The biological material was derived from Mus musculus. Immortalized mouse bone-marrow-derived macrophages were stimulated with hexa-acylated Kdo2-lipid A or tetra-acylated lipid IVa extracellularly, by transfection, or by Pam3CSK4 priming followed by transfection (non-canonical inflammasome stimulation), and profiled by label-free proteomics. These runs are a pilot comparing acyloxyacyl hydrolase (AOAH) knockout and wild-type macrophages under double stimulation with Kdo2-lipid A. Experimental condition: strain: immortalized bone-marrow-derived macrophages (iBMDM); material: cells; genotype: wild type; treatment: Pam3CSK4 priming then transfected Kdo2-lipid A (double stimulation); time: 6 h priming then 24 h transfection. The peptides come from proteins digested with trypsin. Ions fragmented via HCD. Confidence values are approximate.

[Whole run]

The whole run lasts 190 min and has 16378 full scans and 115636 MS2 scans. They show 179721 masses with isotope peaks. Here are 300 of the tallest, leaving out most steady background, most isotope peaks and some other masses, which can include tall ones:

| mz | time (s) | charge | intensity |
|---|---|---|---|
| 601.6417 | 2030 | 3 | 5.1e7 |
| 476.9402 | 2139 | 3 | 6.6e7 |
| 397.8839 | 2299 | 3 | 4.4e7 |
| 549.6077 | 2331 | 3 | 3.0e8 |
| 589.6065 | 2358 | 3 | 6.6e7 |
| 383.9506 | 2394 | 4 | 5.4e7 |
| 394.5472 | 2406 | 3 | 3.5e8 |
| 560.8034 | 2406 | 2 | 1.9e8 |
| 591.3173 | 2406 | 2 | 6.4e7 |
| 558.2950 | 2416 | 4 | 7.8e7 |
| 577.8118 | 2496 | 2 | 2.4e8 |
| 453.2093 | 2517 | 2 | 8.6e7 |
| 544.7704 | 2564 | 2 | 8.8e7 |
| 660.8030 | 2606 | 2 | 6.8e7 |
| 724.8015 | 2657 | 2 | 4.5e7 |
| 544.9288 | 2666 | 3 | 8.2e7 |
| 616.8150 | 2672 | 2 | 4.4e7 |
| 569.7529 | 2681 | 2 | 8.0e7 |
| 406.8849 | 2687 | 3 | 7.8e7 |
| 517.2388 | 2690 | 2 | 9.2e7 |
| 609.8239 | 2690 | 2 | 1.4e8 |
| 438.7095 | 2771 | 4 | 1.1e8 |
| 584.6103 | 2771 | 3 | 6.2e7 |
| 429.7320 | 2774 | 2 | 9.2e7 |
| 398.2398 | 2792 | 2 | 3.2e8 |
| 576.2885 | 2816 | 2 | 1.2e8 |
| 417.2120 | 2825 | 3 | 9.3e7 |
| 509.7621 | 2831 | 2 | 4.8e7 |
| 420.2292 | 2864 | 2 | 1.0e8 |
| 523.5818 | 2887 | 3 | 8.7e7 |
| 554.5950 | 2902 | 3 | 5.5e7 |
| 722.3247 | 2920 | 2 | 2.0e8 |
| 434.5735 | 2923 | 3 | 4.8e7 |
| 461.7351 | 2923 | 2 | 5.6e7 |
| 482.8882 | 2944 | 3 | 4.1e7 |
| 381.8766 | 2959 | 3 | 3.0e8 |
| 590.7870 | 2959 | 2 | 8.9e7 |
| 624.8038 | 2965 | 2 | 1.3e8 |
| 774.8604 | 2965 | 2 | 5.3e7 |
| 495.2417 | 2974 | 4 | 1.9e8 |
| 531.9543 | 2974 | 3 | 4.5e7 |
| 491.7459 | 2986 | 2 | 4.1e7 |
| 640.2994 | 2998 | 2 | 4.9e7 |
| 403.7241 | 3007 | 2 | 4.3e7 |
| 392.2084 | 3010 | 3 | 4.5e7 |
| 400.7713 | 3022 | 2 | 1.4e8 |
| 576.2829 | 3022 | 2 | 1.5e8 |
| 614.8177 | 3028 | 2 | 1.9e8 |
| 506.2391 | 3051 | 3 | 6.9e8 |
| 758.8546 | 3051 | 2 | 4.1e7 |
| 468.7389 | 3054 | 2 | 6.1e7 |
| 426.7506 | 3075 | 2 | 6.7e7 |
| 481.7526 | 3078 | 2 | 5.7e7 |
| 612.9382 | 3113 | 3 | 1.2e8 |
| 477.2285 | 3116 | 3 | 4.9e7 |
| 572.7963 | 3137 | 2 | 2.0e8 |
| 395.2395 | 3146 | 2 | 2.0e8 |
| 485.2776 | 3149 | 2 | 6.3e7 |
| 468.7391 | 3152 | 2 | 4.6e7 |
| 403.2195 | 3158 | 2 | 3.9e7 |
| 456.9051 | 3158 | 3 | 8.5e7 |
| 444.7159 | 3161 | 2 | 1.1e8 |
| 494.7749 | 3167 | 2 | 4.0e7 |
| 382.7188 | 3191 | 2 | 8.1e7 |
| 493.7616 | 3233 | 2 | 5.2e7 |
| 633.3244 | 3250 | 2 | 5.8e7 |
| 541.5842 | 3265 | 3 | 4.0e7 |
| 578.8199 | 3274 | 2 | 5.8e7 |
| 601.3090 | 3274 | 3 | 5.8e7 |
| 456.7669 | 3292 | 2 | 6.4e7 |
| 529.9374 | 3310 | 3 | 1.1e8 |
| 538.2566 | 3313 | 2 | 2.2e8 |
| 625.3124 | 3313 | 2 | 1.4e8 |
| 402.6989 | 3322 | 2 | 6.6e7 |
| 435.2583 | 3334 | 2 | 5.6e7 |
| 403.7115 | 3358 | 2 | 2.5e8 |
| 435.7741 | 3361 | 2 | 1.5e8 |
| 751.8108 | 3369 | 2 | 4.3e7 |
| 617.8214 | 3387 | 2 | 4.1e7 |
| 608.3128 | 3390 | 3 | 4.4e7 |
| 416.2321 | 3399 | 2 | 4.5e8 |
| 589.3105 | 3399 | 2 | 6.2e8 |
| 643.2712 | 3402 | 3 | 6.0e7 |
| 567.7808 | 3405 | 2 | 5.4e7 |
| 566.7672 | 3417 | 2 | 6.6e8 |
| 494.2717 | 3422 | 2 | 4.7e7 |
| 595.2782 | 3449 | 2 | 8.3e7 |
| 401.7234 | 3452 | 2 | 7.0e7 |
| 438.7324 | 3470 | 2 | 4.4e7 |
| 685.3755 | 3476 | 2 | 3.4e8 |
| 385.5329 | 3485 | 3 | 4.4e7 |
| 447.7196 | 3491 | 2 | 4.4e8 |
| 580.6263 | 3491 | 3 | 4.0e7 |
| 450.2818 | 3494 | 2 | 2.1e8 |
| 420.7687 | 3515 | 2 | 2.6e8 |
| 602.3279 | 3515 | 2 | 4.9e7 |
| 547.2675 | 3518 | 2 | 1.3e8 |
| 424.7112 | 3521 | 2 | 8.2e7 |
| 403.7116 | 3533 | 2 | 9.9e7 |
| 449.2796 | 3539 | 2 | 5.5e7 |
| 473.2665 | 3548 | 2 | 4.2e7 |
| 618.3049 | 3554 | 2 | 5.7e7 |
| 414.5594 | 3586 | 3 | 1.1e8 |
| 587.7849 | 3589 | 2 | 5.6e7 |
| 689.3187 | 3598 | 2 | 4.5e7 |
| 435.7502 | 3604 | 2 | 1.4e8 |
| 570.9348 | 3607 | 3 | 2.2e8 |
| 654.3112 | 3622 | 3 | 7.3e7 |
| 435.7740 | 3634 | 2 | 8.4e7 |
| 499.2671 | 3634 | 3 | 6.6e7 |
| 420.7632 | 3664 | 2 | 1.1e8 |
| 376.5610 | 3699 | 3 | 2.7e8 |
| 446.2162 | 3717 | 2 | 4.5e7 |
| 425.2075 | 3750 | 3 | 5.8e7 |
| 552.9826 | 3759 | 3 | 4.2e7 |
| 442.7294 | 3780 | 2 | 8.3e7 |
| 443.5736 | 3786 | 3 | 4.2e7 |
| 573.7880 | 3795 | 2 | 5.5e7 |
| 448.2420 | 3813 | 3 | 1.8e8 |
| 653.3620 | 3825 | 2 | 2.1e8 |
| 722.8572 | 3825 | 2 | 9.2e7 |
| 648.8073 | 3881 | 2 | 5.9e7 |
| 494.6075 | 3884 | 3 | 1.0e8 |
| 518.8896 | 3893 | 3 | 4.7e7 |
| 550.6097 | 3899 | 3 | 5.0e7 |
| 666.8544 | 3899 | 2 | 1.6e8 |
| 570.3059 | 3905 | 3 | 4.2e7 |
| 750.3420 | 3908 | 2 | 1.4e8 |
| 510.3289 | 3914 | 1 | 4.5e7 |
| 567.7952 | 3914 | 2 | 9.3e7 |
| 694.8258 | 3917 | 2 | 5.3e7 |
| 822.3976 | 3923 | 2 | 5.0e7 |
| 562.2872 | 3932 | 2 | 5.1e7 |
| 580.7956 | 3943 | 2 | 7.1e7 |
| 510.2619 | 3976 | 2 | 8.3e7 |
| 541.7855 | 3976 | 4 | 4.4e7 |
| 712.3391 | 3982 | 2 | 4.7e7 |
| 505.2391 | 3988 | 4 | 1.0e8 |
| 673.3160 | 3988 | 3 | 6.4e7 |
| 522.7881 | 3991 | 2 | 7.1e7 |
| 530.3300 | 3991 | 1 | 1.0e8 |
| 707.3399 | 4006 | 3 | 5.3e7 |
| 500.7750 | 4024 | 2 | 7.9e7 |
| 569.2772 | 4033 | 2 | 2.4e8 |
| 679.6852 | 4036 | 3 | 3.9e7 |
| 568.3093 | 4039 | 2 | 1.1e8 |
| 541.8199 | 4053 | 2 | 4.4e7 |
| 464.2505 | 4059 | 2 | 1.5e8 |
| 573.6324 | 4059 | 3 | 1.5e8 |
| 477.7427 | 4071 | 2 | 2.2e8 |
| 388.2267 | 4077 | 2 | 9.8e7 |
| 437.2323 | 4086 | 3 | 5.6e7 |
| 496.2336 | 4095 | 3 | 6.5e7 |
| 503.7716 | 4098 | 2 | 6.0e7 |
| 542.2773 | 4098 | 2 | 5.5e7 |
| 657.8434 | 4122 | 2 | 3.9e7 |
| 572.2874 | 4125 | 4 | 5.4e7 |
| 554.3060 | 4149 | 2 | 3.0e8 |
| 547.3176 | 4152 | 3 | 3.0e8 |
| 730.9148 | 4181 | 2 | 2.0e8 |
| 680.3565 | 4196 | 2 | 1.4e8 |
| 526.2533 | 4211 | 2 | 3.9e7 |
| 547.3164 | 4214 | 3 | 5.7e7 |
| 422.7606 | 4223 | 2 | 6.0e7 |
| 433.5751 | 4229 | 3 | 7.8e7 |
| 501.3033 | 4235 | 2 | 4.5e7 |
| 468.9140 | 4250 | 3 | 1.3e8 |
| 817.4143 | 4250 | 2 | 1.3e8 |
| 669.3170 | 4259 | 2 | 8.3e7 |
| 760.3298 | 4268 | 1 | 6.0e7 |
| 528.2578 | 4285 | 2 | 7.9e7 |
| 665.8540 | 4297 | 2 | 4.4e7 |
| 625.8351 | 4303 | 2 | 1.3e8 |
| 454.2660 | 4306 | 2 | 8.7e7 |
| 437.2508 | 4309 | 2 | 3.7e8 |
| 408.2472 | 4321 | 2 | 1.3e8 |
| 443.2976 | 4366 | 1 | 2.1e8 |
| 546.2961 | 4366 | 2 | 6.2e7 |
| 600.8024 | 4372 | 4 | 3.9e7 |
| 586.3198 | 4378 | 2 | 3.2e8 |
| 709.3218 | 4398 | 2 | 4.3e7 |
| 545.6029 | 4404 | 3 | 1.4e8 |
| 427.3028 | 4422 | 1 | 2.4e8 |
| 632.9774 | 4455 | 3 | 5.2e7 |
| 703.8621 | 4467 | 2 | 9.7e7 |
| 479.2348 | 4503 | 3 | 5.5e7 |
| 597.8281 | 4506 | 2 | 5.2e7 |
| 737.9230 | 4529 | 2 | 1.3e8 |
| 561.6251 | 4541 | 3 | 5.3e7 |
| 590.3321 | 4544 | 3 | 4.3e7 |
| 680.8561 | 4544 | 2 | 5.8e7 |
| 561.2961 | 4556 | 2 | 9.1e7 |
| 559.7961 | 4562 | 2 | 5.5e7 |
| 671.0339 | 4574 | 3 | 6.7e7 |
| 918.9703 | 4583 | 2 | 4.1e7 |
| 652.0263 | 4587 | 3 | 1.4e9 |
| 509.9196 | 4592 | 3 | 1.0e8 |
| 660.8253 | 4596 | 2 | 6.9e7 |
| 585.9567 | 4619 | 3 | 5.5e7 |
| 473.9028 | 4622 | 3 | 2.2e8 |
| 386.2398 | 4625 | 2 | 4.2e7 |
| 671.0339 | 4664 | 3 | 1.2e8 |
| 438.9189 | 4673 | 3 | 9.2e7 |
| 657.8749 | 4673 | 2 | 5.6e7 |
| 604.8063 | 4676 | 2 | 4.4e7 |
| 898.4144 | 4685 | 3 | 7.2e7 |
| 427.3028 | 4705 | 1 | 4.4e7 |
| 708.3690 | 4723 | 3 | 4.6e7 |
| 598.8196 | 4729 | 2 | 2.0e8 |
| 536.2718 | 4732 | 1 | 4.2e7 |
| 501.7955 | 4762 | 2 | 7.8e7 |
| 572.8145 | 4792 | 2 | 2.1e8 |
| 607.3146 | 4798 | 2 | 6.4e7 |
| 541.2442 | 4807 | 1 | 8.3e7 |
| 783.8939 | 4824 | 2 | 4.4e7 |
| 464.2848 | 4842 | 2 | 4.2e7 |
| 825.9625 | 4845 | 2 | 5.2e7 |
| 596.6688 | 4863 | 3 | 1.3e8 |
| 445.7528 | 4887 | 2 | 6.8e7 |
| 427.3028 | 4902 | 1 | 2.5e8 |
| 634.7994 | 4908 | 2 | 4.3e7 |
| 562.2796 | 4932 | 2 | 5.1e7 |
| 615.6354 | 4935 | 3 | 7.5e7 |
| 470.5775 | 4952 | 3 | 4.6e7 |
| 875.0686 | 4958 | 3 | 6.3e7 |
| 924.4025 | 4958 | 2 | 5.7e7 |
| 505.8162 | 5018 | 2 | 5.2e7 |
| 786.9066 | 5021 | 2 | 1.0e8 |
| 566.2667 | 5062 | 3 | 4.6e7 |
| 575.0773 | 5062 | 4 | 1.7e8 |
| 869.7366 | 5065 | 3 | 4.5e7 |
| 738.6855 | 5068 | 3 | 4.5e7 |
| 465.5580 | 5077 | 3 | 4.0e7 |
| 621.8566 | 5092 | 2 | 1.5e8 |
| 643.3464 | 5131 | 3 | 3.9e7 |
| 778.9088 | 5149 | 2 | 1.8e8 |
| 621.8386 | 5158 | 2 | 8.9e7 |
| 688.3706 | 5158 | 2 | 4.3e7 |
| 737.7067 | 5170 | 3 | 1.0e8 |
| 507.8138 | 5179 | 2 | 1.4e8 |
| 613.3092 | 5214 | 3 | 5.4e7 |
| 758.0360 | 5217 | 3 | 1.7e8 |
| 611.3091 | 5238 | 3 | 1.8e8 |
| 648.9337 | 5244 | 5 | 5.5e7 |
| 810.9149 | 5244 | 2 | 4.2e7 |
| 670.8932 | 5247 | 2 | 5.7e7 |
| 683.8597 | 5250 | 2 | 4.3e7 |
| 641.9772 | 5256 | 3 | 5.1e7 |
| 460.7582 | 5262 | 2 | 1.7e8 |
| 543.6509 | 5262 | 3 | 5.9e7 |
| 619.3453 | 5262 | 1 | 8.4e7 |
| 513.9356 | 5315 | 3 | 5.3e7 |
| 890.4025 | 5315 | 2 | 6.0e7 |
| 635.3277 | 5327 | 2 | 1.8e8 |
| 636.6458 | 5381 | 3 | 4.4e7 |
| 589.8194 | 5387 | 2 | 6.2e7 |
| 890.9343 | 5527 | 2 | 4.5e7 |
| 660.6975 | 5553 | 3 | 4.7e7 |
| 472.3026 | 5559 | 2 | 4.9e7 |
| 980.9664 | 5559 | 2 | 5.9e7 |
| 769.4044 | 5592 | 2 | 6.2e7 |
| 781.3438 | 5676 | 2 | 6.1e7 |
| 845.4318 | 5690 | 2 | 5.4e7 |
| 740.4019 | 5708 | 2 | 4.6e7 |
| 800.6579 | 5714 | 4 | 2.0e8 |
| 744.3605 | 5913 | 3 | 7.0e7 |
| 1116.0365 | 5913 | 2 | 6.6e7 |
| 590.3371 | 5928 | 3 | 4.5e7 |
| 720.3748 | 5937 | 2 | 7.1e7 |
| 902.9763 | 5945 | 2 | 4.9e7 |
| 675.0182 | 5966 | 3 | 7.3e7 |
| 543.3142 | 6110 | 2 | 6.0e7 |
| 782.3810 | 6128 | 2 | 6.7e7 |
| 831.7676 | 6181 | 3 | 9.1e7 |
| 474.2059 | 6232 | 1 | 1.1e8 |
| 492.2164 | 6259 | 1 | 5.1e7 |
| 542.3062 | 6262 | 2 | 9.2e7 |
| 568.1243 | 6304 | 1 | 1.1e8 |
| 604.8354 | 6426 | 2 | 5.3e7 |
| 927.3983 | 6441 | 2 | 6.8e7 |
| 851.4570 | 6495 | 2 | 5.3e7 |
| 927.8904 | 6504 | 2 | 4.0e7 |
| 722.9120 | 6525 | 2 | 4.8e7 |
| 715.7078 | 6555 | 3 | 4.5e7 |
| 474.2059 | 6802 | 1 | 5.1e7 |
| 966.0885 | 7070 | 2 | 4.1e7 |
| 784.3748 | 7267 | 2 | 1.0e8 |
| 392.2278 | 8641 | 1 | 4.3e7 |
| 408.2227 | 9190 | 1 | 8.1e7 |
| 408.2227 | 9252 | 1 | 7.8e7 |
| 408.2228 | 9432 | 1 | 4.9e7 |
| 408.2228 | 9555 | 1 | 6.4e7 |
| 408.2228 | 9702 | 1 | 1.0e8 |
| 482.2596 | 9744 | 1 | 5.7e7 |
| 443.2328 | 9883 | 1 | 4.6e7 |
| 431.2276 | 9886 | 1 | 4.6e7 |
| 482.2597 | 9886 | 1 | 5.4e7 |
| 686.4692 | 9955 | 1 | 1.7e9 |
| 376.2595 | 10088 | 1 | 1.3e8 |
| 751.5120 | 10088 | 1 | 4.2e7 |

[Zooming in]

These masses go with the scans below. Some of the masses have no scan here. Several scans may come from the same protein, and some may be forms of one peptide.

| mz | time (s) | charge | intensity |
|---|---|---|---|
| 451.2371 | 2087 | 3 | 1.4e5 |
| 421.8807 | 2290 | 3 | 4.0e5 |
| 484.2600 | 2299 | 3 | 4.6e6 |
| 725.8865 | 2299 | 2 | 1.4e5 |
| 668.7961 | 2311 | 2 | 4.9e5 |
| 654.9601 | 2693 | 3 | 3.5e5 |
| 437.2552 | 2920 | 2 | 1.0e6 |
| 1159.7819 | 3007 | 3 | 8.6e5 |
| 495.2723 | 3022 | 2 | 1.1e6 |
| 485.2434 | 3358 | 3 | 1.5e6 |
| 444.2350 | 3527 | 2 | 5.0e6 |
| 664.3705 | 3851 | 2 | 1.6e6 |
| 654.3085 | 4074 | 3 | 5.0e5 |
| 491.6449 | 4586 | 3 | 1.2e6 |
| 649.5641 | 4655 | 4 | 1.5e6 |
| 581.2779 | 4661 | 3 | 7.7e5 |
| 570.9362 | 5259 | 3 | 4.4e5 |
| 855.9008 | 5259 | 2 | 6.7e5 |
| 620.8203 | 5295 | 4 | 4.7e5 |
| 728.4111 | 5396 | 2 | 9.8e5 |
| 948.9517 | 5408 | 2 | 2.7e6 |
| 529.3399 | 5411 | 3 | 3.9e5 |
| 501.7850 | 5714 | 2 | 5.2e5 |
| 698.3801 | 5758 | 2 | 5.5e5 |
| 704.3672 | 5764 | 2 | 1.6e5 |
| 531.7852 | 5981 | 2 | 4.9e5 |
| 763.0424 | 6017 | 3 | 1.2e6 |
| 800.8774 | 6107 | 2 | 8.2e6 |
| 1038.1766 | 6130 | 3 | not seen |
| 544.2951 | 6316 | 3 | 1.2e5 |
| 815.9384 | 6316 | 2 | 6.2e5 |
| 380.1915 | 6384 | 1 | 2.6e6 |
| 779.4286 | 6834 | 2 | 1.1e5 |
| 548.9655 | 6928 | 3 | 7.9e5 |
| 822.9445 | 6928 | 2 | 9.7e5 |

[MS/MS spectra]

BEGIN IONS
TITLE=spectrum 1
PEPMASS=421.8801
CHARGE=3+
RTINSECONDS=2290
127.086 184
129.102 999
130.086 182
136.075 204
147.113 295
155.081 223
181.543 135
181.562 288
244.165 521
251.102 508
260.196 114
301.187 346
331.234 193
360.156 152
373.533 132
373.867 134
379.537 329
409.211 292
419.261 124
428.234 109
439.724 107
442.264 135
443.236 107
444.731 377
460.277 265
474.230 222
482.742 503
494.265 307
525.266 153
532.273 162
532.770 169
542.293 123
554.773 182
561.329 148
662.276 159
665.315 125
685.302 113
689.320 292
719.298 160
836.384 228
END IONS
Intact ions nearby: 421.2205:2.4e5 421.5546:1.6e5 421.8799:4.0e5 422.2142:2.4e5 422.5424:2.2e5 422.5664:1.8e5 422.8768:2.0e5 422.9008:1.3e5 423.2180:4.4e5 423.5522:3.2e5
Best candidate: EAVKDC[Carbamidomethyl]TEALK
Match probability: 99%
Protein: Mitochondrial import receptor subunit TOM34 (Tomm34, Q9CYG7)
Ion assignments: 129.10: y1-H2O, 482.74: y8^2, 147.11: y1, 460.28: y4, 836.38: y7, 474.23: y8-NH3^2, 331.23: y3, 130.09: y1-NH3, 532.77: y9^2 M+1, 532.27: y9^2, 525.27: b5-H2O, 561.33: y5, 442.26: y4-H2O, 260.20: y2, 685.30: b6-H2O

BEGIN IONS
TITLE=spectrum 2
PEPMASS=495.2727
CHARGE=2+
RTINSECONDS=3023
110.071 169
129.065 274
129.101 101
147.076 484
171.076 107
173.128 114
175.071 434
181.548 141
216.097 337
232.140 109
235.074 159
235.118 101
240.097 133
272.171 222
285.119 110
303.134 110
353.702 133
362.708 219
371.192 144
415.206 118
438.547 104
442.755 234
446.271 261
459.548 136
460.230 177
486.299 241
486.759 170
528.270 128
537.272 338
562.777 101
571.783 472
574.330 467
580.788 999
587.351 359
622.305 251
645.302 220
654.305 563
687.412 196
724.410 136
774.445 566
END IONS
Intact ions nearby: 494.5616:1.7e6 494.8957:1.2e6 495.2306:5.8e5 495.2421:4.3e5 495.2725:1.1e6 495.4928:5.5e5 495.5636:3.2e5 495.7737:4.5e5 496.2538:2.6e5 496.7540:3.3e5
Best candidate: TNSLQTLGR
Match probability: 99%
Protein: CD180 antigen (Cd180, Q62192)
Ion assignments: 774.45: y7, 574.33: y5, 216.10: b2, 446.27: y4, 687.41: y6, 486.76: p-NH3^2, 285.12: b3-H2O, 232.14: y2

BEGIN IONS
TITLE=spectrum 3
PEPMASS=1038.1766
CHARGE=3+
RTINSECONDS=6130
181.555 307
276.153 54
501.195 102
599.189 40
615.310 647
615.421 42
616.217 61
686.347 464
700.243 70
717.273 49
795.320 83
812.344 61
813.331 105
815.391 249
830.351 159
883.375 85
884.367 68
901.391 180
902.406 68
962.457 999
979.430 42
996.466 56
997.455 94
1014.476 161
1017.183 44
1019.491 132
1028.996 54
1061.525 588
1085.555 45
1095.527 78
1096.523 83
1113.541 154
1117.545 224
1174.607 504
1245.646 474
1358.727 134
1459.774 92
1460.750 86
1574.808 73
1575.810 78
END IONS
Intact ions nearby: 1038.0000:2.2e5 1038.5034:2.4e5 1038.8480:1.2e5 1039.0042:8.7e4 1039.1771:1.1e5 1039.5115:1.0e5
Best candidate: VDYIM[Oxidation]QLPVPM[Oxidation]DAALNKEELLEYEEK
Match probability: 30%
Protein: Ubiquitin carboxyl-terminal hydrolase 5 (Usp5, P56399), if the peptide is right
Ion assignments: 962.46: y16-NH3^2, 1117.55: y19^2, 1019.49: y17^2, 1095.53: b19^2, 276.15: y2, 1085.56: y19-CH4SO^2

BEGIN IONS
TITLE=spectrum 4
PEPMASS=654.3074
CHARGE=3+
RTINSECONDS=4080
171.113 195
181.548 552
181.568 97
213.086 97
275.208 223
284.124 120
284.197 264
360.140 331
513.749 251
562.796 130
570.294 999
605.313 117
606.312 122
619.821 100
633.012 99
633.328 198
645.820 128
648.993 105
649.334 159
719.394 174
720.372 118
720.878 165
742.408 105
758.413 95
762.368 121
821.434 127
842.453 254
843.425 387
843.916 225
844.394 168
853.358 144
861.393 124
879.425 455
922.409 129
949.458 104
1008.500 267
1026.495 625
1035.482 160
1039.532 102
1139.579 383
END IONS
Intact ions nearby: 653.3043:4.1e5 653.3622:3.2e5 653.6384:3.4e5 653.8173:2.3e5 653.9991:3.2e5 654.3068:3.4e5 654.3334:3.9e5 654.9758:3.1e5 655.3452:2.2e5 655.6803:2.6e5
Best candidate: AVLHFVEGGEC[Carbamidomethyl]EEETVR
Match probability: 90%
Protein: Interferon-related developmental regulator 2 (Ifrd2, Q9D8U0)
Ion assignments: 284.20: b3, 633.33: y5, 171.11: b2, 922.41: y7, 762.37: y6, 1039.53: b10

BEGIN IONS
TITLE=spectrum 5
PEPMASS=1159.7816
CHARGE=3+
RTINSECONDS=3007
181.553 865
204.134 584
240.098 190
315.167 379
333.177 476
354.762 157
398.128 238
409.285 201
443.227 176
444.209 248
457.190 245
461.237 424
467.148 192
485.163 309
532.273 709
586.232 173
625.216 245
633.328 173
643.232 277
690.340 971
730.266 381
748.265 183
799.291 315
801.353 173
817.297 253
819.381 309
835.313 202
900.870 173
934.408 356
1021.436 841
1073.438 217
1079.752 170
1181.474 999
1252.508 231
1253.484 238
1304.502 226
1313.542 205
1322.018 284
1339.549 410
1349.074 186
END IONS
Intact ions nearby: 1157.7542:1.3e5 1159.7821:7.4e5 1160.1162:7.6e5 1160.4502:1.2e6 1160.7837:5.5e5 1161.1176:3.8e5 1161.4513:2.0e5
Best candidate: EGGGDSSASSPTEEEQEQGEM[Oxidation]SAC[Carbamidomethyl]SDEGTAQEGK
Match probability: 90%
Protein: MARCKS-related protein (Marcksl1, P28667)
Ion assignments: 1181.47: y11, 690.34: y7, 1021.44: y10, 532.27: y5, 204.13: y2, 333.18: y3, 461.24: y4, 1339.55: y13, 730.27: b9-H2O, 315.17: y3-H2O, 934.41: y9, 819.38: y8, 485.16: b6-H2O, 1322.02: y24^2, 643.23: b8-H2O, 817.30: b10-H2O, 444.21: y4-NH3, 457.19: PTEE internal, 398.13: b5-H2O, 1252.51: y12, 835.31: b10, 748.27: b9, 443.23: y4-H2O, 586.23: PTEEE internal, 633.33: y6, 900.87: y17^2

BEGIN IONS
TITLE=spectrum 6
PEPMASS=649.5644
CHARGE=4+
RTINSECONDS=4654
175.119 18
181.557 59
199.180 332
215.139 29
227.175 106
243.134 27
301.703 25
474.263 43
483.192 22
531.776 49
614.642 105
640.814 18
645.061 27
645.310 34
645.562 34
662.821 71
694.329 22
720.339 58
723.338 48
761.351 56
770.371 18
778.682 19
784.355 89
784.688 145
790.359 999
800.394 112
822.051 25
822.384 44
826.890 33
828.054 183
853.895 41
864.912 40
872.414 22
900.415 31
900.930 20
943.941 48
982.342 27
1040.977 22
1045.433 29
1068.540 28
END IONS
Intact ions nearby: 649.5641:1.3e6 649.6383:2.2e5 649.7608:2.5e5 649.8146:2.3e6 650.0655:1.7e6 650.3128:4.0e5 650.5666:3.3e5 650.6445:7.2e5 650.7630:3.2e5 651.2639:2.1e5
Best candidate: IISNSGHSFNVDFDDTEDKSVLR
Match probability: 99%
Protein: Carbonic anhydrase 13 (Ca13, Q9D6N1)
Ion assignments: 790.36: y21^3, 199.18: a2, 828.05: y22^3, 227.18: b2, 662.82: y11^2, 720.34: y12^2, 761.35: y20^3, 531.78: y9^2, 943.94: y16^2, 723.34: y19^3, 474.26: y8^2, 645.56: p-NH3^4 M+1, 645.31: p-NH3^4, 826.89: y14^2, 900.42: y15^2, 645.06: p-H2O^4, 301.70: y5^2, 694.33: y18^3, 1040.98: y18^2, 175.12: y1

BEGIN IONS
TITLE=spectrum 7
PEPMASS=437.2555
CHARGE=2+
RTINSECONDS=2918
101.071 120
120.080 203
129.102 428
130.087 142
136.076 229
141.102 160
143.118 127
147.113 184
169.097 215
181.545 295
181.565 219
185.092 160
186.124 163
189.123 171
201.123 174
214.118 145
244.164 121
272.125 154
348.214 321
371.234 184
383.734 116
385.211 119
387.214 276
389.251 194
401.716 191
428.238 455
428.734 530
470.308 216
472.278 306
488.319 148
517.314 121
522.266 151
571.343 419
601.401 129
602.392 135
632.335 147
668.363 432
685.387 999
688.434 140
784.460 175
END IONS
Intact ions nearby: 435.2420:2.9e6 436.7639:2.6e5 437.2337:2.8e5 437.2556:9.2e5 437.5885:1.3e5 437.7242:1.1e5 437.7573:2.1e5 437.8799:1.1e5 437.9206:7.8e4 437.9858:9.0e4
Best candidate: KIETVNVA
Match probability: 99%
Protein: GTP-binding protein (Ifi47, Q61635)
Ion assignments: 685.39: b6, 428.73: p-NH3^2, 668.36: b6-NH3, 571.34: b5, 472.28: b4, 371.23: b3, 784.46: b7, 189.12: y2, 632.34: y6, 385.21: y4-NH3, 383.73: b7-H2O^2

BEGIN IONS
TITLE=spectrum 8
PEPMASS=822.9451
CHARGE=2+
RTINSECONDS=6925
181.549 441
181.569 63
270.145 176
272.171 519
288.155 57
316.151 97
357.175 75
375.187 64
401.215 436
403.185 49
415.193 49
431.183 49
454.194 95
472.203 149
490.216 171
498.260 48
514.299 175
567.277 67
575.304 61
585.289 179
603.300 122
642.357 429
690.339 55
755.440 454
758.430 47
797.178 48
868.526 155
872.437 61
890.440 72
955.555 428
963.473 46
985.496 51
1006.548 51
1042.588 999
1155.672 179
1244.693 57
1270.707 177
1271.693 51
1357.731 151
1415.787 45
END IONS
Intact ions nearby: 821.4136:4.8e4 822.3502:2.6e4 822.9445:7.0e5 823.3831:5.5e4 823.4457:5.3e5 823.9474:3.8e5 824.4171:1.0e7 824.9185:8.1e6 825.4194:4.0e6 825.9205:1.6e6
Best candidate: SSLSDISSLLQIEPR
Match probability: 99%
Protein: Mitochondrial import receptor subunit TOM34 (Tomm34, Q9CYG7)
Ion assignments: 1042.59: y9, 272.17: y2, 755.44: y6, 401.22: y3, 642.36: y5, 955.56: y8, 585.29: b6-H2O, 1155.67: y10, 1270.71: y11, 270.15: b3-H2O, 514.30: y4, 490.22: b5, 868.53: y7, 1357.73: y12, 472.20: b5-H2O, 603.30: b6, 316.15: LSD internal, 357.18: b4-H2O, 890.44: b9, 375.19: b4, 872.44: b9-H2O, 575.30: a6, 288.16: b3, 403.19: SLSD internal

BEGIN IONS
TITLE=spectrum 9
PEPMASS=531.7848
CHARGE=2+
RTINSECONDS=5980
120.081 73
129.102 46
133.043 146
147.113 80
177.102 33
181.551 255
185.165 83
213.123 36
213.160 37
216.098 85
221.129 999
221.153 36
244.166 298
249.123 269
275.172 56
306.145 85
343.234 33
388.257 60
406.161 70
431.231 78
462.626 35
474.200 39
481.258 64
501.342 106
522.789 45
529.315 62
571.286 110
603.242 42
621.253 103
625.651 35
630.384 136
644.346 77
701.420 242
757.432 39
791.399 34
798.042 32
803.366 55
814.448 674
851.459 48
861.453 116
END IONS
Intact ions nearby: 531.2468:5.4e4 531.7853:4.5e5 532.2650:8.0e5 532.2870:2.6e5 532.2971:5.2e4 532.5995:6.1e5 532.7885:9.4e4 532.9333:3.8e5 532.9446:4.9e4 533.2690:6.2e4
Best candidate: TFGLDWVPK
Match probability: 99%
Protein: Ubiquitin carboxyl-terminal hydrolase 5 (Usp5, P56399)
Ion assignments: 221.13: a2, 814.45: y7, 244.17: y2, 249.12: b2, 306.15: b3, 147.11: y1, 644.35: y5, 120.08: imm(F), 481.26: y8^2, 529.32: y4, 129.10: y1-H2O, 757.43: y6, 343.23: y3

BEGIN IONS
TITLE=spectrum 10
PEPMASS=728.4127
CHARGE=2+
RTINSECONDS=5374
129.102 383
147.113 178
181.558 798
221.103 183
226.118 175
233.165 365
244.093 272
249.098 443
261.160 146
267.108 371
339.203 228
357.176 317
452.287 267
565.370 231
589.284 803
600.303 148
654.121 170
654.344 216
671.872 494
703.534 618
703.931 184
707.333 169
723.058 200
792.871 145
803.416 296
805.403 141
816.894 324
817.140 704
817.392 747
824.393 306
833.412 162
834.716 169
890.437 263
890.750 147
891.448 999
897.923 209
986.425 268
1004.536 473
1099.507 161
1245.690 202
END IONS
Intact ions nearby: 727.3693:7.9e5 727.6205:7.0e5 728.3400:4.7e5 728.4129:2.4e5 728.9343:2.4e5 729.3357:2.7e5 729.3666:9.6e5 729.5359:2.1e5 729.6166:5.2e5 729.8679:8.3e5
Best candidate: LPQLLSSESVNLR
Match probability: 90%
Protein: Interferon-related developmental regulator 2 (Ifrd2, Q9D8U0)
Ion assignments: 891.45: y8, 671.87: y12^2, 1004.54: y9, 452.29: b4, 565.37: b5, 339.20: b3, 1245.69: y11

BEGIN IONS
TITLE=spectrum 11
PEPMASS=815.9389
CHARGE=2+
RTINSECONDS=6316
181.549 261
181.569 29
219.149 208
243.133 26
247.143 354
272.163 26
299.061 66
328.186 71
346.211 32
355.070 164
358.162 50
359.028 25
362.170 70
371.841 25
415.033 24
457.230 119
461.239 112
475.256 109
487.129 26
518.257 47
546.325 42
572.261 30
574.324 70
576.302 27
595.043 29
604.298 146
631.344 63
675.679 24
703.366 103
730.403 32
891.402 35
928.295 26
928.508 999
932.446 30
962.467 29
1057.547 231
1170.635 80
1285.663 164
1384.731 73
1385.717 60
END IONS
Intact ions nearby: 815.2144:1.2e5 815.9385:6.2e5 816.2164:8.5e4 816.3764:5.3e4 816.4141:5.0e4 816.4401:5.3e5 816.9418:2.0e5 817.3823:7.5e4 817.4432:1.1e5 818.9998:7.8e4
Best candidate: VFVDLEPTVIDEVR
Match probability: 99%
Protein: Tubulin alpha-1B chain (Tuba1b, P05213) (or a close relative)
Ion assignments: 928.51: y8, 247.14: b2, 1057.55: y9, 219.15: a2, 1285.66: y11, 457.23: VDLE internal, 461.24: b4, 475.26: FVDL internal, 703.37: b6, 1170.64: y10, 1384.73: y12, 328.19: VDL internal, 362.17: FVD internal, 574.32: b5, 631.34: y5, 358.16: DLE internal, 518.26: y4, 546.33: a5, 730.40: y6, 346.21: b3, 243.13: LE internal

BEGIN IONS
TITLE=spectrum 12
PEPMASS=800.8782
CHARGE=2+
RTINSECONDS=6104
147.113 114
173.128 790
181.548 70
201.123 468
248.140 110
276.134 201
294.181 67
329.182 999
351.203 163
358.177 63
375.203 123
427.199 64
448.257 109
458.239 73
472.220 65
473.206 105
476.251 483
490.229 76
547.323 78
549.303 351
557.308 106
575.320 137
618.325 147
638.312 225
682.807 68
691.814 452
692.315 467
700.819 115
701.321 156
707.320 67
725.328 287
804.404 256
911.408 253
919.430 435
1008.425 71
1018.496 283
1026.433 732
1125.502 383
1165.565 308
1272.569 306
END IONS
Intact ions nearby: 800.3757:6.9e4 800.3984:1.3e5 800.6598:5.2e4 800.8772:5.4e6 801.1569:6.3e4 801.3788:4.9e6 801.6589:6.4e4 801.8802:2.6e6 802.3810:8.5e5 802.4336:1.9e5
Best candidate: SIQFVDW[Oxidation]C[Carbamidomethyl]PTGFK
Match probability: 55%
Other candidates: SIQFVDWC[Carbamidomethyl]P[Oxidation]TGFK (prob. 15%)
Localization is not certain.
Protein: Tubulin alpha-1B chain (Tuba1b, P05213) (or a close relative), if the peptide is right
Ion assignments for the first candidate: 329.18: b3, 173.13: a2, 1026.43: y8, 476.25: b4, 201.12: b2, 692.32: y11-H2O^2 M+1, 691.81: y11-H2O^2, 1125.50: y9, 549.30: y5, 1272.57: y10, 911.41: y7, 276.13: QF internal, 351.20: y3, 701.32: y11^2 M+1, 575.32: b5, 375.20: QFV internal, 700.82: y11^2, 147.11: y1, 248.14: QF-CO internal, 448.26: a4, 557.31: b5-H2O, 547.32: a5, 490.23: QFVD internal, 458.24: b4-H2O, 1008.43: y8-H2O, 294.18: y2

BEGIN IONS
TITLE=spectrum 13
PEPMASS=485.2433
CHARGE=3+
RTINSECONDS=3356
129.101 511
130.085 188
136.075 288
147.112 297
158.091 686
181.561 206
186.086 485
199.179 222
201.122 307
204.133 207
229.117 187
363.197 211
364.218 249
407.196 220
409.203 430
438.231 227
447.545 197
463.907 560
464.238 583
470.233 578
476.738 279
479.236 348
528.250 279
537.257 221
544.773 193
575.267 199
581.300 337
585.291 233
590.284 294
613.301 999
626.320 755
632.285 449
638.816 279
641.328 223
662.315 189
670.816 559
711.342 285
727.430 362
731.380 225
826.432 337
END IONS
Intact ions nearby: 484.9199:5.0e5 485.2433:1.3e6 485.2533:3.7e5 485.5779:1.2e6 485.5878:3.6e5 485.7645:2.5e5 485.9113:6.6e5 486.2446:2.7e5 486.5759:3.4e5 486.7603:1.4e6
Best candidate: LDHK[Carbamidomethyl]FDLM[Oxidation]YAK
Match probability: 60%
Other candidates: LDH[Carbamidomethyl]KFDLM[Oxidation]YAK (prob. 10%)
Localization is not certain.
Protein: Tubulin alpha-1B chain (Tuba1b, P05213) (or a close relative), if the peptide is right
Ion assignments for the first candidate: 613.30: y9^2, 464.24: p-CH4SO^3 M+1, 463.91: p-CH4SO^3, 670.82: y10^2, 129.10: y1-H2O, 409.20: y9^3, 479.24: p-H2O^3, 581.30: y9-CH4SO^2, 201.12: a2, 147.11: y1, 136.08: imm(Y), 528.25: y4, 638.82: y10-CH4SO^2, 641.33: y5, 537.26: b8^2, 407.20: b6^2, 447.55: y10^3, 544.77: y8^2, 130.09: y1-NH3, 229.12: b2

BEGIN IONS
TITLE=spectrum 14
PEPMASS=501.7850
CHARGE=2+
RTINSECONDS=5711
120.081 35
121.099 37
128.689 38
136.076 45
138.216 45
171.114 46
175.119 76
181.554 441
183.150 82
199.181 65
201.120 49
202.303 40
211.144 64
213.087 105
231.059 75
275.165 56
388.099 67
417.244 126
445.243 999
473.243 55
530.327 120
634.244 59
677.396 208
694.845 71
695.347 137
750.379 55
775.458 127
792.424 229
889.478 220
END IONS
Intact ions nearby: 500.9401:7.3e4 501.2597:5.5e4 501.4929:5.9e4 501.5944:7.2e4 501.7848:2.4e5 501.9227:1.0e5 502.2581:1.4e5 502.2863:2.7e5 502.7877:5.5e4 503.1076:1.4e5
Best candidate: LPDFLLER
Match probability: 99%
Protein: Interferon-related developmental regulator 2 (Ifrd2, Q9D8U0)
Ion assignments: 445.24: y7^2, 792.42: y6, 889.48: y7, 677.40: y5, 417.24: y3, 530.33: y4, 213.09: PD internal, 183.15: a2, 175.12: y1, 211.14: b2, 473.24: b4, 120.08: imm(F)

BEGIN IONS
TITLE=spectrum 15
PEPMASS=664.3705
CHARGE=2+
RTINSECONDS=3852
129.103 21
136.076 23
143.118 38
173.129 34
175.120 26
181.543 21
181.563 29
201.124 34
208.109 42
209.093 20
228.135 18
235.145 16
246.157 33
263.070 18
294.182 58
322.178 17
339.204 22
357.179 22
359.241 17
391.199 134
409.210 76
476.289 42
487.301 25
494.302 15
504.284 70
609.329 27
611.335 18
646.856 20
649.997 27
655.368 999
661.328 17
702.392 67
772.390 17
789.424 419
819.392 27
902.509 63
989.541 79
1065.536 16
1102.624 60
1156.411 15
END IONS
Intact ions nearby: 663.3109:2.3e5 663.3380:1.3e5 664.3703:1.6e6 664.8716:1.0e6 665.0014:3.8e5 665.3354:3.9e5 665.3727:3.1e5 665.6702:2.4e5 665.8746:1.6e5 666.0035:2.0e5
Best candidate: QPISISSQQLAR
Match probability: 99%
Protein: Carbonic anhydrase 13 (Ca13, Q9D6N1)
Ion assignments: 655.37: p-H2O^2, 789.42: y7, 989.54: y9, 409.21: b4-NH3, 702.39: y6, 902.51: y8, 1102.62: y10, 208.11: b2-H2O, 201.12: IS internal, 173.13: IS-CO internal, 246.16: y2, 609.33: b6-NH3, 175.12: y1, 487.30: y4, 339.20: b3, 209.09: b2-NH3, 322.18: b3-NH3, 359.24: y3

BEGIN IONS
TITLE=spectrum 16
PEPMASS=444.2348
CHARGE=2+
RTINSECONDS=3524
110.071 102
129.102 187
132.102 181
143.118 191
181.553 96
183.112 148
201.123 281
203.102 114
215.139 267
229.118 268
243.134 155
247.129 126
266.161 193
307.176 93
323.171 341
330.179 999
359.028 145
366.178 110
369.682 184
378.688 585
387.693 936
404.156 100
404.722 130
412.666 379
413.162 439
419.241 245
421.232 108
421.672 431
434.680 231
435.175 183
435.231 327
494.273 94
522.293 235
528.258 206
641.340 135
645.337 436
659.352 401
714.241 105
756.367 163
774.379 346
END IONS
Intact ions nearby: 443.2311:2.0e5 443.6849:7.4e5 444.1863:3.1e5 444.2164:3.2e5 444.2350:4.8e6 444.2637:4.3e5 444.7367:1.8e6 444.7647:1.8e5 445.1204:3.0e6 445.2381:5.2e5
Best candidate: LDHKFDL
Match probability: 99%
Protein: Tubulin alpha-1B chain (Tuba1b, P05213) (or a close relative)
Ion assignments: 330.18: y5^2, 387.69: y6^2, 378.69: b6^2, 659.35: y5, 774.38: y6, 435.23: p-H2O^2, 201.12: a2, 229.12: b2, 522.29: y4, 528.26: DHKF internal, 266.16: HK internal, 369.68: b6-H2O^2, 132.10: y1, 756.37: b6, 641.34: b5, 247.13: y2, 366.18: b3, 110.07: imm(H), 494.27: b4

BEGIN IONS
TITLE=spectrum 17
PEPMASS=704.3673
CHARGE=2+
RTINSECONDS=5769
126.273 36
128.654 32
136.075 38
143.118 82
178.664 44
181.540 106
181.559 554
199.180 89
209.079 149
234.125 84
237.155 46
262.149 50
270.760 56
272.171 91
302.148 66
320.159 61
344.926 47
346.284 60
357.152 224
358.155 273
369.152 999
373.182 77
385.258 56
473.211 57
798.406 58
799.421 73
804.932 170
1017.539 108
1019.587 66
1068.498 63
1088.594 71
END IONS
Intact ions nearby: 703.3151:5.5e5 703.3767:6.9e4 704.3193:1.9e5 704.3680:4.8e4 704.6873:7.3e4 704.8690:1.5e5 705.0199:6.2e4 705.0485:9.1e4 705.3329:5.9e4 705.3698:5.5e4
Best candidate: AFTAFEEVQLPR
Match probability: 80%
Protein: Coiled-coil domain-containing protein 124 (Ccdc124, Q9D8X2), if the peptide is right
Ion assignments: 1017.54: y8, 272.17: y2, 373.18: b4-H2O, 1088.59: y9, 302.15: b3-H2O, 320.16: b3, 385.26: y3

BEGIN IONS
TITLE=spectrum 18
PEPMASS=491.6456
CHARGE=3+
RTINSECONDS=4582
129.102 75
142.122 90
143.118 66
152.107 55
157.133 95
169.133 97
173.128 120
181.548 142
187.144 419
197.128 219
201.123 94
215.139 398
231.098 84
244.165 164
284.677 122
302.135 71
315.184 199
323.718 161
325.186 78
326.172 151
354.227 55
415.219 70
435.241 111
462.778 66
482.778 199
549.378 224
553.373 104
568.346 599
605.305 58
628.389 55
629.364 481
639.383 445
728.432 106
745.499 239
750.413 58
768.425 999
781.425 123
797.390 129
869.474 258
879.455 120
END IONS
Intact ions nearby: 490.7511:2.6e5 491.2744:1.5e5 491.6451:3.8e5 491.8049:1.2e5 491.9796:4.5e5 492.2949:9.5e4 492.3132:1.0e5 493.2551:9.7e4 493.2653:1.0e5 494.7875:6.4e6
Best candidate: KLPPIPVVPVSAQK
Match probability: 70%
Protein: Mitochondrial import receptor subunit TOM34 (Tomm34, Q9CYG7), if the peptide is right
Ion assignments: 629.36: y6, 745.50: b7, 549.38: b5, 315.18: y6^2, 323.72: b6^2, 728.43: y7, 129.10: y1-H2O, 462.78: y9^2

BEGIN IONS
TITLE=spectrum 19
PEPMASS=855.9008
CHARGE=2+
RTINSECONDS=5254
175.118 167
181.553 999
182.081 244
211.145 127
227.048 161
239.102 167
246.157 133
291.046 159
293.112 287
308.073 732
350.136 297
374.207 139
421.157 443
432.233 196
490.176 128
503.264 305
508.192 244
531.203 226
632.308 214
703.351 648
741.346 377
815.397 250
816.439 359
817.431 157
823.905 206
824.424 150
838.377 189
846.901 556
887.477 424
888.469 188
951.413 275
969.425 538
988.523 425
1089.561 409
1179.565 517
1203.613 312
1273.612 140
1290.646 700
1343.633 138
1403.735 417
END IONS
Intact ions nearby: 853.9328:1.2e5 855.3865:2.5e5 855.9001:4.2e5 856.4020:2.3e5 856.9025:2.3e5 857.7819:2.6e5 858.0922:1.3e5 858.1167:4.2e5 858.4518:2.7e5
Best candidate: C[Carbamidomethyl]M[Oxidation]LSNTTAIAEAWAR
Match probability: 99%
Protein: Tubulin alpha-1B chain (Tuba1b, P05213) (or a close relative)
Ion assignments: 308.07: b2, 1290.65: y12, 703.35: y6, 846.90: p-H2O^2, 421.16: b3, 988.52: y9, 887.48: y8, 1403.74: y13, 1089.56: y10, 816.44: y7, 1203.61: y11, 503.26: y4, 508.19: b4, 632.31: y5, 823.91: p-CH4SO^2, 432.23: y3, 175.12: y1, 1273.61: y12-NH3, 246.16: y2, 490.18: b4-H2O

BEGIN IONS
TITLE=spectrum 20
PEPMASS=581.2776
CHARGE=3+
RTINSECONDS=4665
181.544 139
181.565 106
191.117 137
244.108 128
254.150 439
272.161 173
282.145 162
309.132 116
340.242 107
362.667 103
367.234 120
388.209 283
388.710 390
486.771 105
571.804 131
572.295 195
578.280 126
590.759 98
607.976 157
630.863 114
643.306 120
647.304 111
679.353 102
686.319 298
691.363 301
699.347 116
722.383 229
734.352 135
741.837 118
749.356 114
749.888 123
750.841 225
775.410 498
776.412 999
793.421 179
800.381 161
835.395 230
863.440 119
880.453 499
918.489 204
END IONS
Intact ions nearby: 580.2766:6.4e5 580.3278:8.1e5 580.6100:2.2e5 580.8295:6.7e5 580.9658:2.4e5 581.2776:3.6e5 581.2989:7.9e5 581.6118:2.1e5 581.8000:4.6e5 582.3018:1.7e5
Best candidate: AAVEWFDGK[Carbamidomethyl]DFQGSK
Match probability: 20%
Other candidates: AAVEWFDGKD[Carbamidomethyl]FQGSK (prob. 10%); AAVEWFD[Carbamidomethyl]GKDFQGSK (prob. 5%)
Localization is not certain.
Protein: RNA-binding protein EWS (Ewsr1, Q61545), if the peptide is right
Ion assignments for the first candidate: 686.32: y11^2, 750.84: y12^2, 800.38: y13^2, 741.84: y12-H2O^2

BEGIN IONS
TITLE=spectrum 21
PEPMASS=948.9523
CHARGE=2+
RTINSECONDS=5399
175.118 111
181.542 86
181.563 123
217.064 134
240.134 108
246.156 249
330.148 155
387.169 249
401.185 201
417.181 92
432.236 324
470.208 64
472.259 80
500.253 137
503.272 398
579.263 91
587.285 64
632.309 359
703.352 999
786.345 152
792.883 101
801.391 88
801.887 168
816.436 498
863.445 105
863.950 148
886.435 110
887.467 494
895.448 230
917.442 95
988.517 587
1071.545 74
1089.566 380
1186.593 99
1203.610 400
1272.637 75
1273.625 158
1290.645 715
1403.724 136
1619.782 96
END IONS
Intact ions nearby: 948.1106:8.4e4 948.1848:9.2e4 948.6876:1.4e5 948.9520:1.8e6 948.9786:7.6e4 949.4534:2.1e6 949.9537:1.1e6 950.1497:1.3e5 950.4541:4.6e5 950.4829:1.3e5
Relative to scan 19, this peptide measures about 186.10 Da heavier. The peaks in common include scan 19's y6, y7, y8, y9, y10, y11, y12 and y13.
Best candidate: AVC[Carbamidomethyl]M[Dioxidation]LSNTTAIAEAWAR
Match probability: 90%
Protein: Tubulin alpha-1B chain (Tuba1b, P05213) (or a close relative)
Ion assignments: 703.35: y6, 1290.65: y12, 988.52: y9, 816.44: y7, 887.47: y8, 1203.61: y11, 503.27: y4, 1089.57: y10, 632.31: y5, 432.24: y3, 246.16: y2, 1273.63: y12-NH3, 1403.72: y13, 175.12: y1, 1186.59: y11-NH3, 1272.64: y12-H2O, 1071.55: y10-H2O

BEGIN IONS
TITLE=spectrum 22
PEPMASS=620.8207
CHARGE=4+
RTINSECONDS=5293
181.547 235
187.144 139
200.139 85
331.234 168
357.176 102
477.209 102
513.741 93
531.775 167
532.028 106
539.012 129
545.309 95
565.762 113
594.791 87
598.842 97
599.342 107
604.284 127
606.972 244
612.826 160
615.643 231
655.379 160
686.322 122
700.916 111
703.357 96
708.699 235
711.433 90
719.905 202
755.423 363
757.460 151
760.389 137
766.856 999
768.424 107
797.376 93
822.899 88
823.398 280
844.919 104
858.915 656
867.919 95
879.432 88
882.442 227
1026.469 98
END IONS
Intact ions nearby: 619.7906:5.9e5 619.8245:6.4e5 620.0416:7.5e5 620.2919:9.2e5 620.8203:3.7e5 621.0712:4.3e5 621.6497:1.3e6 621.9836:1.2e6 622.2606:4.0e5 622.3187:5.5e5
Best candidate: QDLPNAM[Oxidation]NAAEITDK[Carbamidomethyl]LGLHSLR
Match probability: 15%
Other candidates: QDLPNAM[Oxidation]NAAEITDKLGLH[Carbamidomethyl]SLR (prob. 15%); QDLPNAM[Oxidation]NAAEITD[Carbamidomethyl]KLGLHSLR (prob. 5%)
Localization is not certain.
Protein: ADP-ribosylation factor 1 (Arf1, P84078) (or a close relative), if the peptide is right
Ion assignments for the first candidate: 755.42: y13^2, 708.70: y19^3, 719.91: y12^2, 531.78: y19^4, 655.38: y11^2, 599.34: y10^2 M+1, 532.03: y19^4 M+1, 357.18: b3, 598.84: y10^2

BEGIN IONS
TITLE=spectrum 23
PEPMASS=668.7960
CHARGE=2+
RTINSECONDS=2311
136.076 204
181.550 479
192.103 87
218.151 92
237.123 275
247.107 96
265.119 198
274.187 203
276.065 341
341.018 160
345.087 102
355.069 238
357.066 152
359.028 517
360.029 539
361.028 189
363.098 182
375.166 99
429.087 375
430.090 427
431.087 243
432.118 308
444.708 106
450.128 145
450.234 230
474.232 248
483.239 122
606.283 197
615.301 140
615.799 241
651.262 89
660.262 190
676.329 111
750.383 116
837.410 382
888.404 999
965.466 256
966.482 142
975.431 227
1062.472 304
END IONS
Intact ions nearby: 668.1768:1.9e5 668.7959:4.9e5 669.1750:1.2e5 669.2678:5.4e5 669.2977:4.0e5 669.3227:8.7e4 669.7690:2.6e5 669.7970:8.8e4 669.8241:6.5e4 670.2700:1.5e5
Best candidate: none found
Part of the spectrum fits: C[Carbamidomethyl]DSSPDSAEDVR, 2+, precursor 669.27. Ions: 274.19: y2, 276.07: b2, 363.10: b3, 450.13: b4, 676.33: y6, 888.40: y8, 975.43: y9, 1062.47: y10

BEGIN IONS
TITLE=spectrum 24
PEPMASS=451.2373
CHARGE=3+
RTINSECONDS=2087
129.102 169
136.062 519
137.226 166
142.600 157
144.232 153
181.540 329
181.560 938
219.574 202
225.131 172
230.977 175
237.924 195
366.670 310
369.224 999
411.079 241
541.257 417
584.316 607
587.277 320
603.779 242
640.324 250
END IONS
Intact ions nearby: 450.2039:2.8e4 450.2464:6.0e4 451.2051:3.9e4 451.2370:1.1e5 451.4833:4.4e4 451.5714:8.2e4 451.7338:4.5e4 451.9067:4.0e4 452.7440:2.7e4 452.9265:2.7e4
Best candidate: DAKPEVQSQPPR
Match probability: 90%
Protein: Ras GTPase-activating protein-binding protein 2 (G3bp2, P97379)
Ion assignments: 369.22: y3, 584.32: y5, 541.26: b5, 640.32: b6

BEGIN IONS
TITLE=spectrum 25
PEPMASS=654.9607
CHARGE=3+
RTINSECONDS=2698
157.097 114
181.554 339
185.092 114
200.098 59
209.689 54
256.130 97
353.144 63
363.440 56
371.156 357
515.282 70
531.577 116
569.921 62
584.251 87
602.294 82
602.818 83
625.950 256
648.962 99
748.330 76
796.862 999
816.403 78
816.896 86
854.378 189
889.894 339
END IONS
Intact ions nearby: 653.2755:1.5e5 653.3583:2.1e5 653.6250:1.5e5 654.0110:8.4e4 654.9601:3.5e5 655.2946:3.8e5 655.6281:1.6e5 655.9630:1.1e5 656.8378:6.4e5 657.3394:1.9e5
Best candidate: SPADPSIQNSDKC[Carbamidomethyl]EVC[Carbamidomethyl]R
Match probability: 90%
Protein: Sp140 nuclear body protein (Sp140, Q6NSQ5)
Ion assignments: 796.86: y13^2, 371.16: b4, 889.89: y15^2, 625.95: y16^3, 854.38: y14^2, 157.10: a2, 185.09: b2, 648.96: p-H2O^3, 256.13: b3, 584.25: y9^2, 748.33: y12^2, 353.14: b4-H2O, 569.92: y14^3

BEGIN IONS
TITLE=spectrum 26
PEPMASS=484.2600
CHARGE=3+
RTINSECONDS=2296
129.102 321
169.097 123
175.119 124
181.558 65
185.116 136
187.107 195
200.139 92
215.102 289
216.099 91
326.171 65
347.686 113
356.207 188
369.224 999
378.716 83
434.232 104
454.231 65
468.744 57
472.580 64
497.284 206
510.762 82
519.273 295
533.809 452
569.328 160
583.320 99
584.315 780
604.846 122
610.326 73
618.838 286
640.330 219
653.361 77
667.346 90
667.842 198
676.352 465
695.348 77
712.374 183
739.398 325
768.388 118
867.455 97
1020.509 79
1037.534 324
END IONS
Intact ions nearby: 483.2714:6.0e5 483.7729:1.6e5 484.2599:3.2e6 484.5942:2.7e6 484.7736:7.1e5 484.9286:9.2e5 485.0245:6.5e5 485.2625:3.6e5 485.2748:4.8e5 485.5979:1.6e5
Relative to scan 24, the neutral mass is about 99.07 Da heavier. Shared peaks include that scan's y3 and y5. Moved by the same mass: that scan's b5 to 640.33 (b6 here), b6 to 739.40 (b7 here).
Best candidate: VDAKPEVQSQPPR
Match probability: 99%
Protein: Ras GTPase-activating protein-binding protein 2 (G3bp2, P97379)
Ion assignments: 369.22: y3, 584.32: y5, 676.35: y12^2, 739.40: b7, 1037.53: y9, 519.27: y9^2, 215.10: b2, 618.84: y11^2, 640.33: b6, 497.28: y4, 667.84: y12-NH3^2, 187.11: a2, 712.37: y6, 185.12: y3^2, 175.12: y1, 347.69: y6-H2O^2, 434.23: b8^2, 583.32: y10^2, 867.46: b8, 200.14: AK internal, 216.10: QS internal, 667.35: y12-H2O^2, 510.76: y9-NH3^2, 1020.51: y9-NH3, 695.35: y6-NH3, 610.33: y11-NH3^2, 326.17: PEV internal, 454.23: PEVQ internal, 468.74: b9-H2O^2

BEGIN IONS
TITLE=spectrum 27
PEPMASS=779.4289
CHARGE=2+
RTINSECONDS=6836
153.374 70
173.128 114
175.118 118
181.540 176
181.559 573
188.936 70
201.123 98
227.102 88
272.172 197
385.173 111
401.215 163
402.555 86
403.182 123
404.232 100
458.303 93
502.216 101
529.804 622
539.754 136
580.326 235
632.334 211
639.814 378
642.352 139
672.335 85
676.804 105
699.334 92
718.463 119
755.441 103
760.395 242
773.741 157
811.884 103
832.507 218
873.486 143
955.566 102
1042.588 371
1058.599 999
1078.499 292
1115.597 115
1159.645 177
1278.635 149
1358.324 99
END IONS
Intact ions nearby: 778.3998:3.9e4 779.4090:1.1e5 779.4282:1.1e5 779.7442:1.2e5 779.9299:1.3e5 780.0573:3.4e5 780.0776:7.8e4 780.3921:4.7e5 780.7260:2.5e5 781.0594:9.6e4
Relative to scan 8, the neutral mass is about 87.03 Da lighter. The peaks in common include that scan's y2, y3, y5, y6, y8 and y9. Shifted by that mass: that scan's b3 to 201.12 (b2 here), b5 to 403.18 (b4 here).
Best candidate: SLSDISSLLQIEPR
Match probability: 99%
Protein: Mitochondrial import receptor subunit TOM34 (Tomm34, Q9CYG7)
Ion assignments: 1042.59: y9, 272.17: y2, 401.22: y3, 642.35: y5, 403.18: b4, 175.12: y1, 173.13: a2, 385.17: b4-H2O, 755.44: y6, 955.57: y8, 201.12: b2

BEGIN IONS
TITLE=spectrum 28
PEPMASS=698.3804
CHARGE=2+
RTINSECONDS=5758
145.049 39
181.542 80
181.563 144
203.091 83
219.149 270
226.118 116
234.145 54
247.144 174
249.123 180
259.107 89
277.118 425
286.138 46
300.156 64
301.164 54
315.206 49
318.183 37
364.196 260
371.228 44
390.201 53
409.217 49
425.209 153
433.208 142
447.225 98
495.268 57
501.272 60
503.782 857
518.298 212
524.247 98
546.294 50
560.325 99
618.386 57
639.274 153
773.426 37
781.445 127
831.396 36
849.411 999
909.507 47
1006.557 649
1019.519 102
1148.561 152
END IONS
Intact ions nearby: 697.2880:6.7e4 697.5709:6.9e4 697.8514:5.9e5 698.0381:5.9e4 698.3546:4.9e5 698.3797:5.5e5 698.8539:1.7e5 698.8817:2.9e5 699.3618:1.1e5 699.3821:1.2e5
Best candidate: EFLPQYSALISK
Match probability: 99%
Protein: GTP-binding protein (Ifi47, Q61635)
Ion assignments: 503.78: y9^2, 1006.56: y9, 277.12: b2, 249.12: a2, 781.45: y7, 226.12: PQ internal, 560.33: y10^2, 259.11: b2-H2O, 618.39: y6, 495.27: y9-NH3^2, 234.15: y2, 390.20: b3, 909.51: y8

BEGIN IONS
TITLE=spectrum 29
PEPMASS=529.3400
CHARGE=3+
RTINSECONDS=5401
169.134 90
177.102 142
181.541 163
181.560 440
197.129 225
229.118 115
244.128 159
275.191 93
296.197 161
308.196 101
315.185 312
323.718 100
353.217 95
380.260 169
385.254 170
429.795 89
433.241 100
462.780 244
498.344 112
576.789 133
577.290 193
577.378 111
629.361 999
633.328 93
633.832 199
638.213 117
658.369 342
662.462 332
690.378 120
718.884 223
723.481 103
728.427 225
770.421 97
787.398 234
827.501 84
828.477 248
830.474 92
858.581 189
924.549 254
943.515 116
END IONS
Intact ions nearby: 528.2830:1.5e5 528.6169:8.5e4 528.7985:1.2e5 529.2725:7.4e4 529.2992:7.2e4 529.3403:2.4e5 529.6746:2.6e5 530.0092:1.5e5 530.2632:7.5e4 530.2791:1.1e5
Best candidate: LKLPPIPVVPVSAQK
Match probability: 90%
Protein: Mitochondrial import receptor subunit TOM34 (Tomm34, Q9CYG7)
Ion assignments: 629.36: y6, 662.46: b6, 315.19: y6^2, 924.55: y9, 462.78: y9^2, 728.43: y7, 197.13: PV internal, 858.58: b8, 380.26: b7^2, 296.20: PVV internal, 308.20: LPP internal, 433.24: y4, 275.19: b5^2, 169.13: b3-H2O^2, 429.80: b8^2, 827.50: y8

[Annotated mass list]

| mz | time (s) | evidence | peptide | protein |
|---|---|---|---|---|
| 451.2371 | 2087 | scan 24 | DAKPEVQSQPPR | G3bp2 |
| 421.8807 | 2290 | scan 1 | EAVKDC[Carbamidomethyl]TEALK | Tomm34 |
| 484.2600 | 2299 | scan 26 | VDAKPEVQSQPPR | G3bp2 |
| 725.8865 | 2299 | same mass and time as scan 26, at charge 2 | VDAKPEVQSQPPR | G3bp2 |
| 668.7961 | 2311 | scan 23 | unlabelled | - |
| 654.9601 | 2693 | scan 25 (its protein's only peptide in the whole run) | SPADPSIQNSDKC[Carbamidomethyl]EVC[Carbamidomethyl]R | Sp140 (rests on one peptide) |
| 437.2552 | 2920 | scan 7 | KIETVNVA | Ifi47 |
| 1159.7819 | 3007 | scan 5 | EGGGDSSASSPTEEEQEQGEM[Oxidation]SAC[Carbamidomethyl]SDEGTAQEGK | Marcksl1 |
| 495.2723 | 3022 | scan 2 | TNSLQTLGR | Cd180 |
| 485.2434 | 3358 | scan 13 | LDHK[Carbamidomethyl]FDLM[Oxidation]YAK (uncertain) | Tuba1b (or a close relative), if the peptide is right |
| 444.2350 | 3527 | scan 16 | LDHKFDL | Tuba1b (or a close relative) |
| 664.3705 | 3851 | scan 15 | QPISISSQQLAR | Ca13 |
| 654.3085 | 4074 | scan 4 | AVLHFVEGGEC[Carbamidomethyl]EEETVR | Ifrd2 |
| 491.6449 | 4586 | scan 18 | KLPPIPVVPVSAQK (uncertain) | Tomm34, if the peptide is right |
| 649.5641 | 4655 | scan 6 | IISNSGHSFNVDFDDTEDKSVLR | Ca13 |
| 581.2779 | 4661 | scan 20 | AAVEWFDGK[Carbamidomethyl]DFQGSK (only a guess) | Ewsr1, if the peptide is right |
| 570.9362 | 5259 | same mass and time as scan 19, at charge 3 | C[Carbamidomethyl]M[Oxidation]LSNTTAIAEAWAR | Tuba1b (or a close relative) |
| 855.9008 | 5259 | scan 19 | C[Carbamidomethyl]M[Oxidation]LSNTTAIAEAWAR | Tuba1b (or a close relative) |
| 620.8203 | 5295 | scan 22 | QDLPNAM[Oxidation]NAAEITDK[Carbamidomethyl]LGLHSLR (only a guess) | Arf1 (or a close relative), if the peptide is right |
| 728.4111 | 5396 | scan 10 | LPQLLSSESVNLR | Ifrd2 |
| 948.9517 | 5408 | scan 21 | AVC[Carbamidomethyl]M[Dioxidation]LSNTTAIAEAWAR | Tuba1b (or a close relative) |
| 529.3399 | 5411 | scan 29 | LKLPPIPVVPVSAQK | Tomm34 |
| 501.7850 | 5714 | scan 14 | LPDFLLER | Ifrd2 |
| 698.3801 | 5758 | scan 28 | EFLPQYSALISK | Ifi47 |
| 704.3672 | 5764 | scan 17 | AFTAFEEVQLPR (uncertain) | Ccdc124, if the peptide is right |
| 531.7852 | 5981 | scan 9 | TFGLDWVPK | Usp5 |
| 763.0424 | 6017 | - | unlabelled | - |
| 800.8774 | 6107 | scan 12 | SIQFVDW[Oxidation]C[Carbamidomethyl]PTGFK (uncertain) | Tuba1b (or a close relative), if the peptide is right |
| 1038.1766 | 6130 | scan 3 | VDYIM[Oxidation]QLPVPM[Oxidation]DAALNKEELLEYEEK (only a guess) | Usp5, if the peptide is right |
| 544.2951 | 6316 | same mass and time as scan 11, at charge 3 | VFVDLEPTVIDEVR | Tuba1b (or a close relative) |
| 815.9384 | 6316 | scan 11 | VFVDLEPTVIDEVR | Tuba1b (or a close relative) |
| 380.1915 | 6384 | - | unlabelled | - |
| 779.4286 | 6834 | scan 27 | SLSDISSLLQIEPR | Tomm34 |
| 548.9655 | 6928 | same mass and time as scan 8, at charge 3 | SSLSDISSLLQIEPR | Tomm34 |
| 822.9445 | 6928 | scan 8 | SSLSDISSLLQIEPR | Tomm34 |

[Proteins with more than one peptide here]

- Scans 1, 8, 27 and 29: 4 peptides of Mitochondrial import receptor subunit TOM34 (Tomm34, Q9CYG7). These scans cover residues 142-156, 245-255 and 279-293 of its 309 residues. Scan 18 may belong here too.
- Scans 4, 10 and 14: 3 peptides of Interferon-related developmental regulator 2 (Ifrd2, Q9D8U0). These scans cover residues 108-115, 264-276 and 334-350 of its 441 residues.
- Scans 6 and 15: 2 peptides of Carbonic anhydrase 13 (Ca13, Q9D6N1). These scans cover residues 59-81 and 215-226 of its 262 residues.
- Scans 7 and 28: 2 peptides of GTP-binding protein (Ifi47, Q61635). These scans cover residues 23-34 and 413-420 of its 420 residues.
- Scans 11, 16, 19 and 21: 4 peptides of Tubulin alpha-1B chain (Tuba1b, P05213). These scans cover residues 66-79 and 374-397 of its 451 residues. Each could also come from a close relative. Scans 12 and 13 may belong here too.
- Scans 24 and 26: 2 peptides of Ras GTPase-activating protein-binding protein 2 (G3bp2, P97379). These scans cover residues 278-290 of its 482 residues.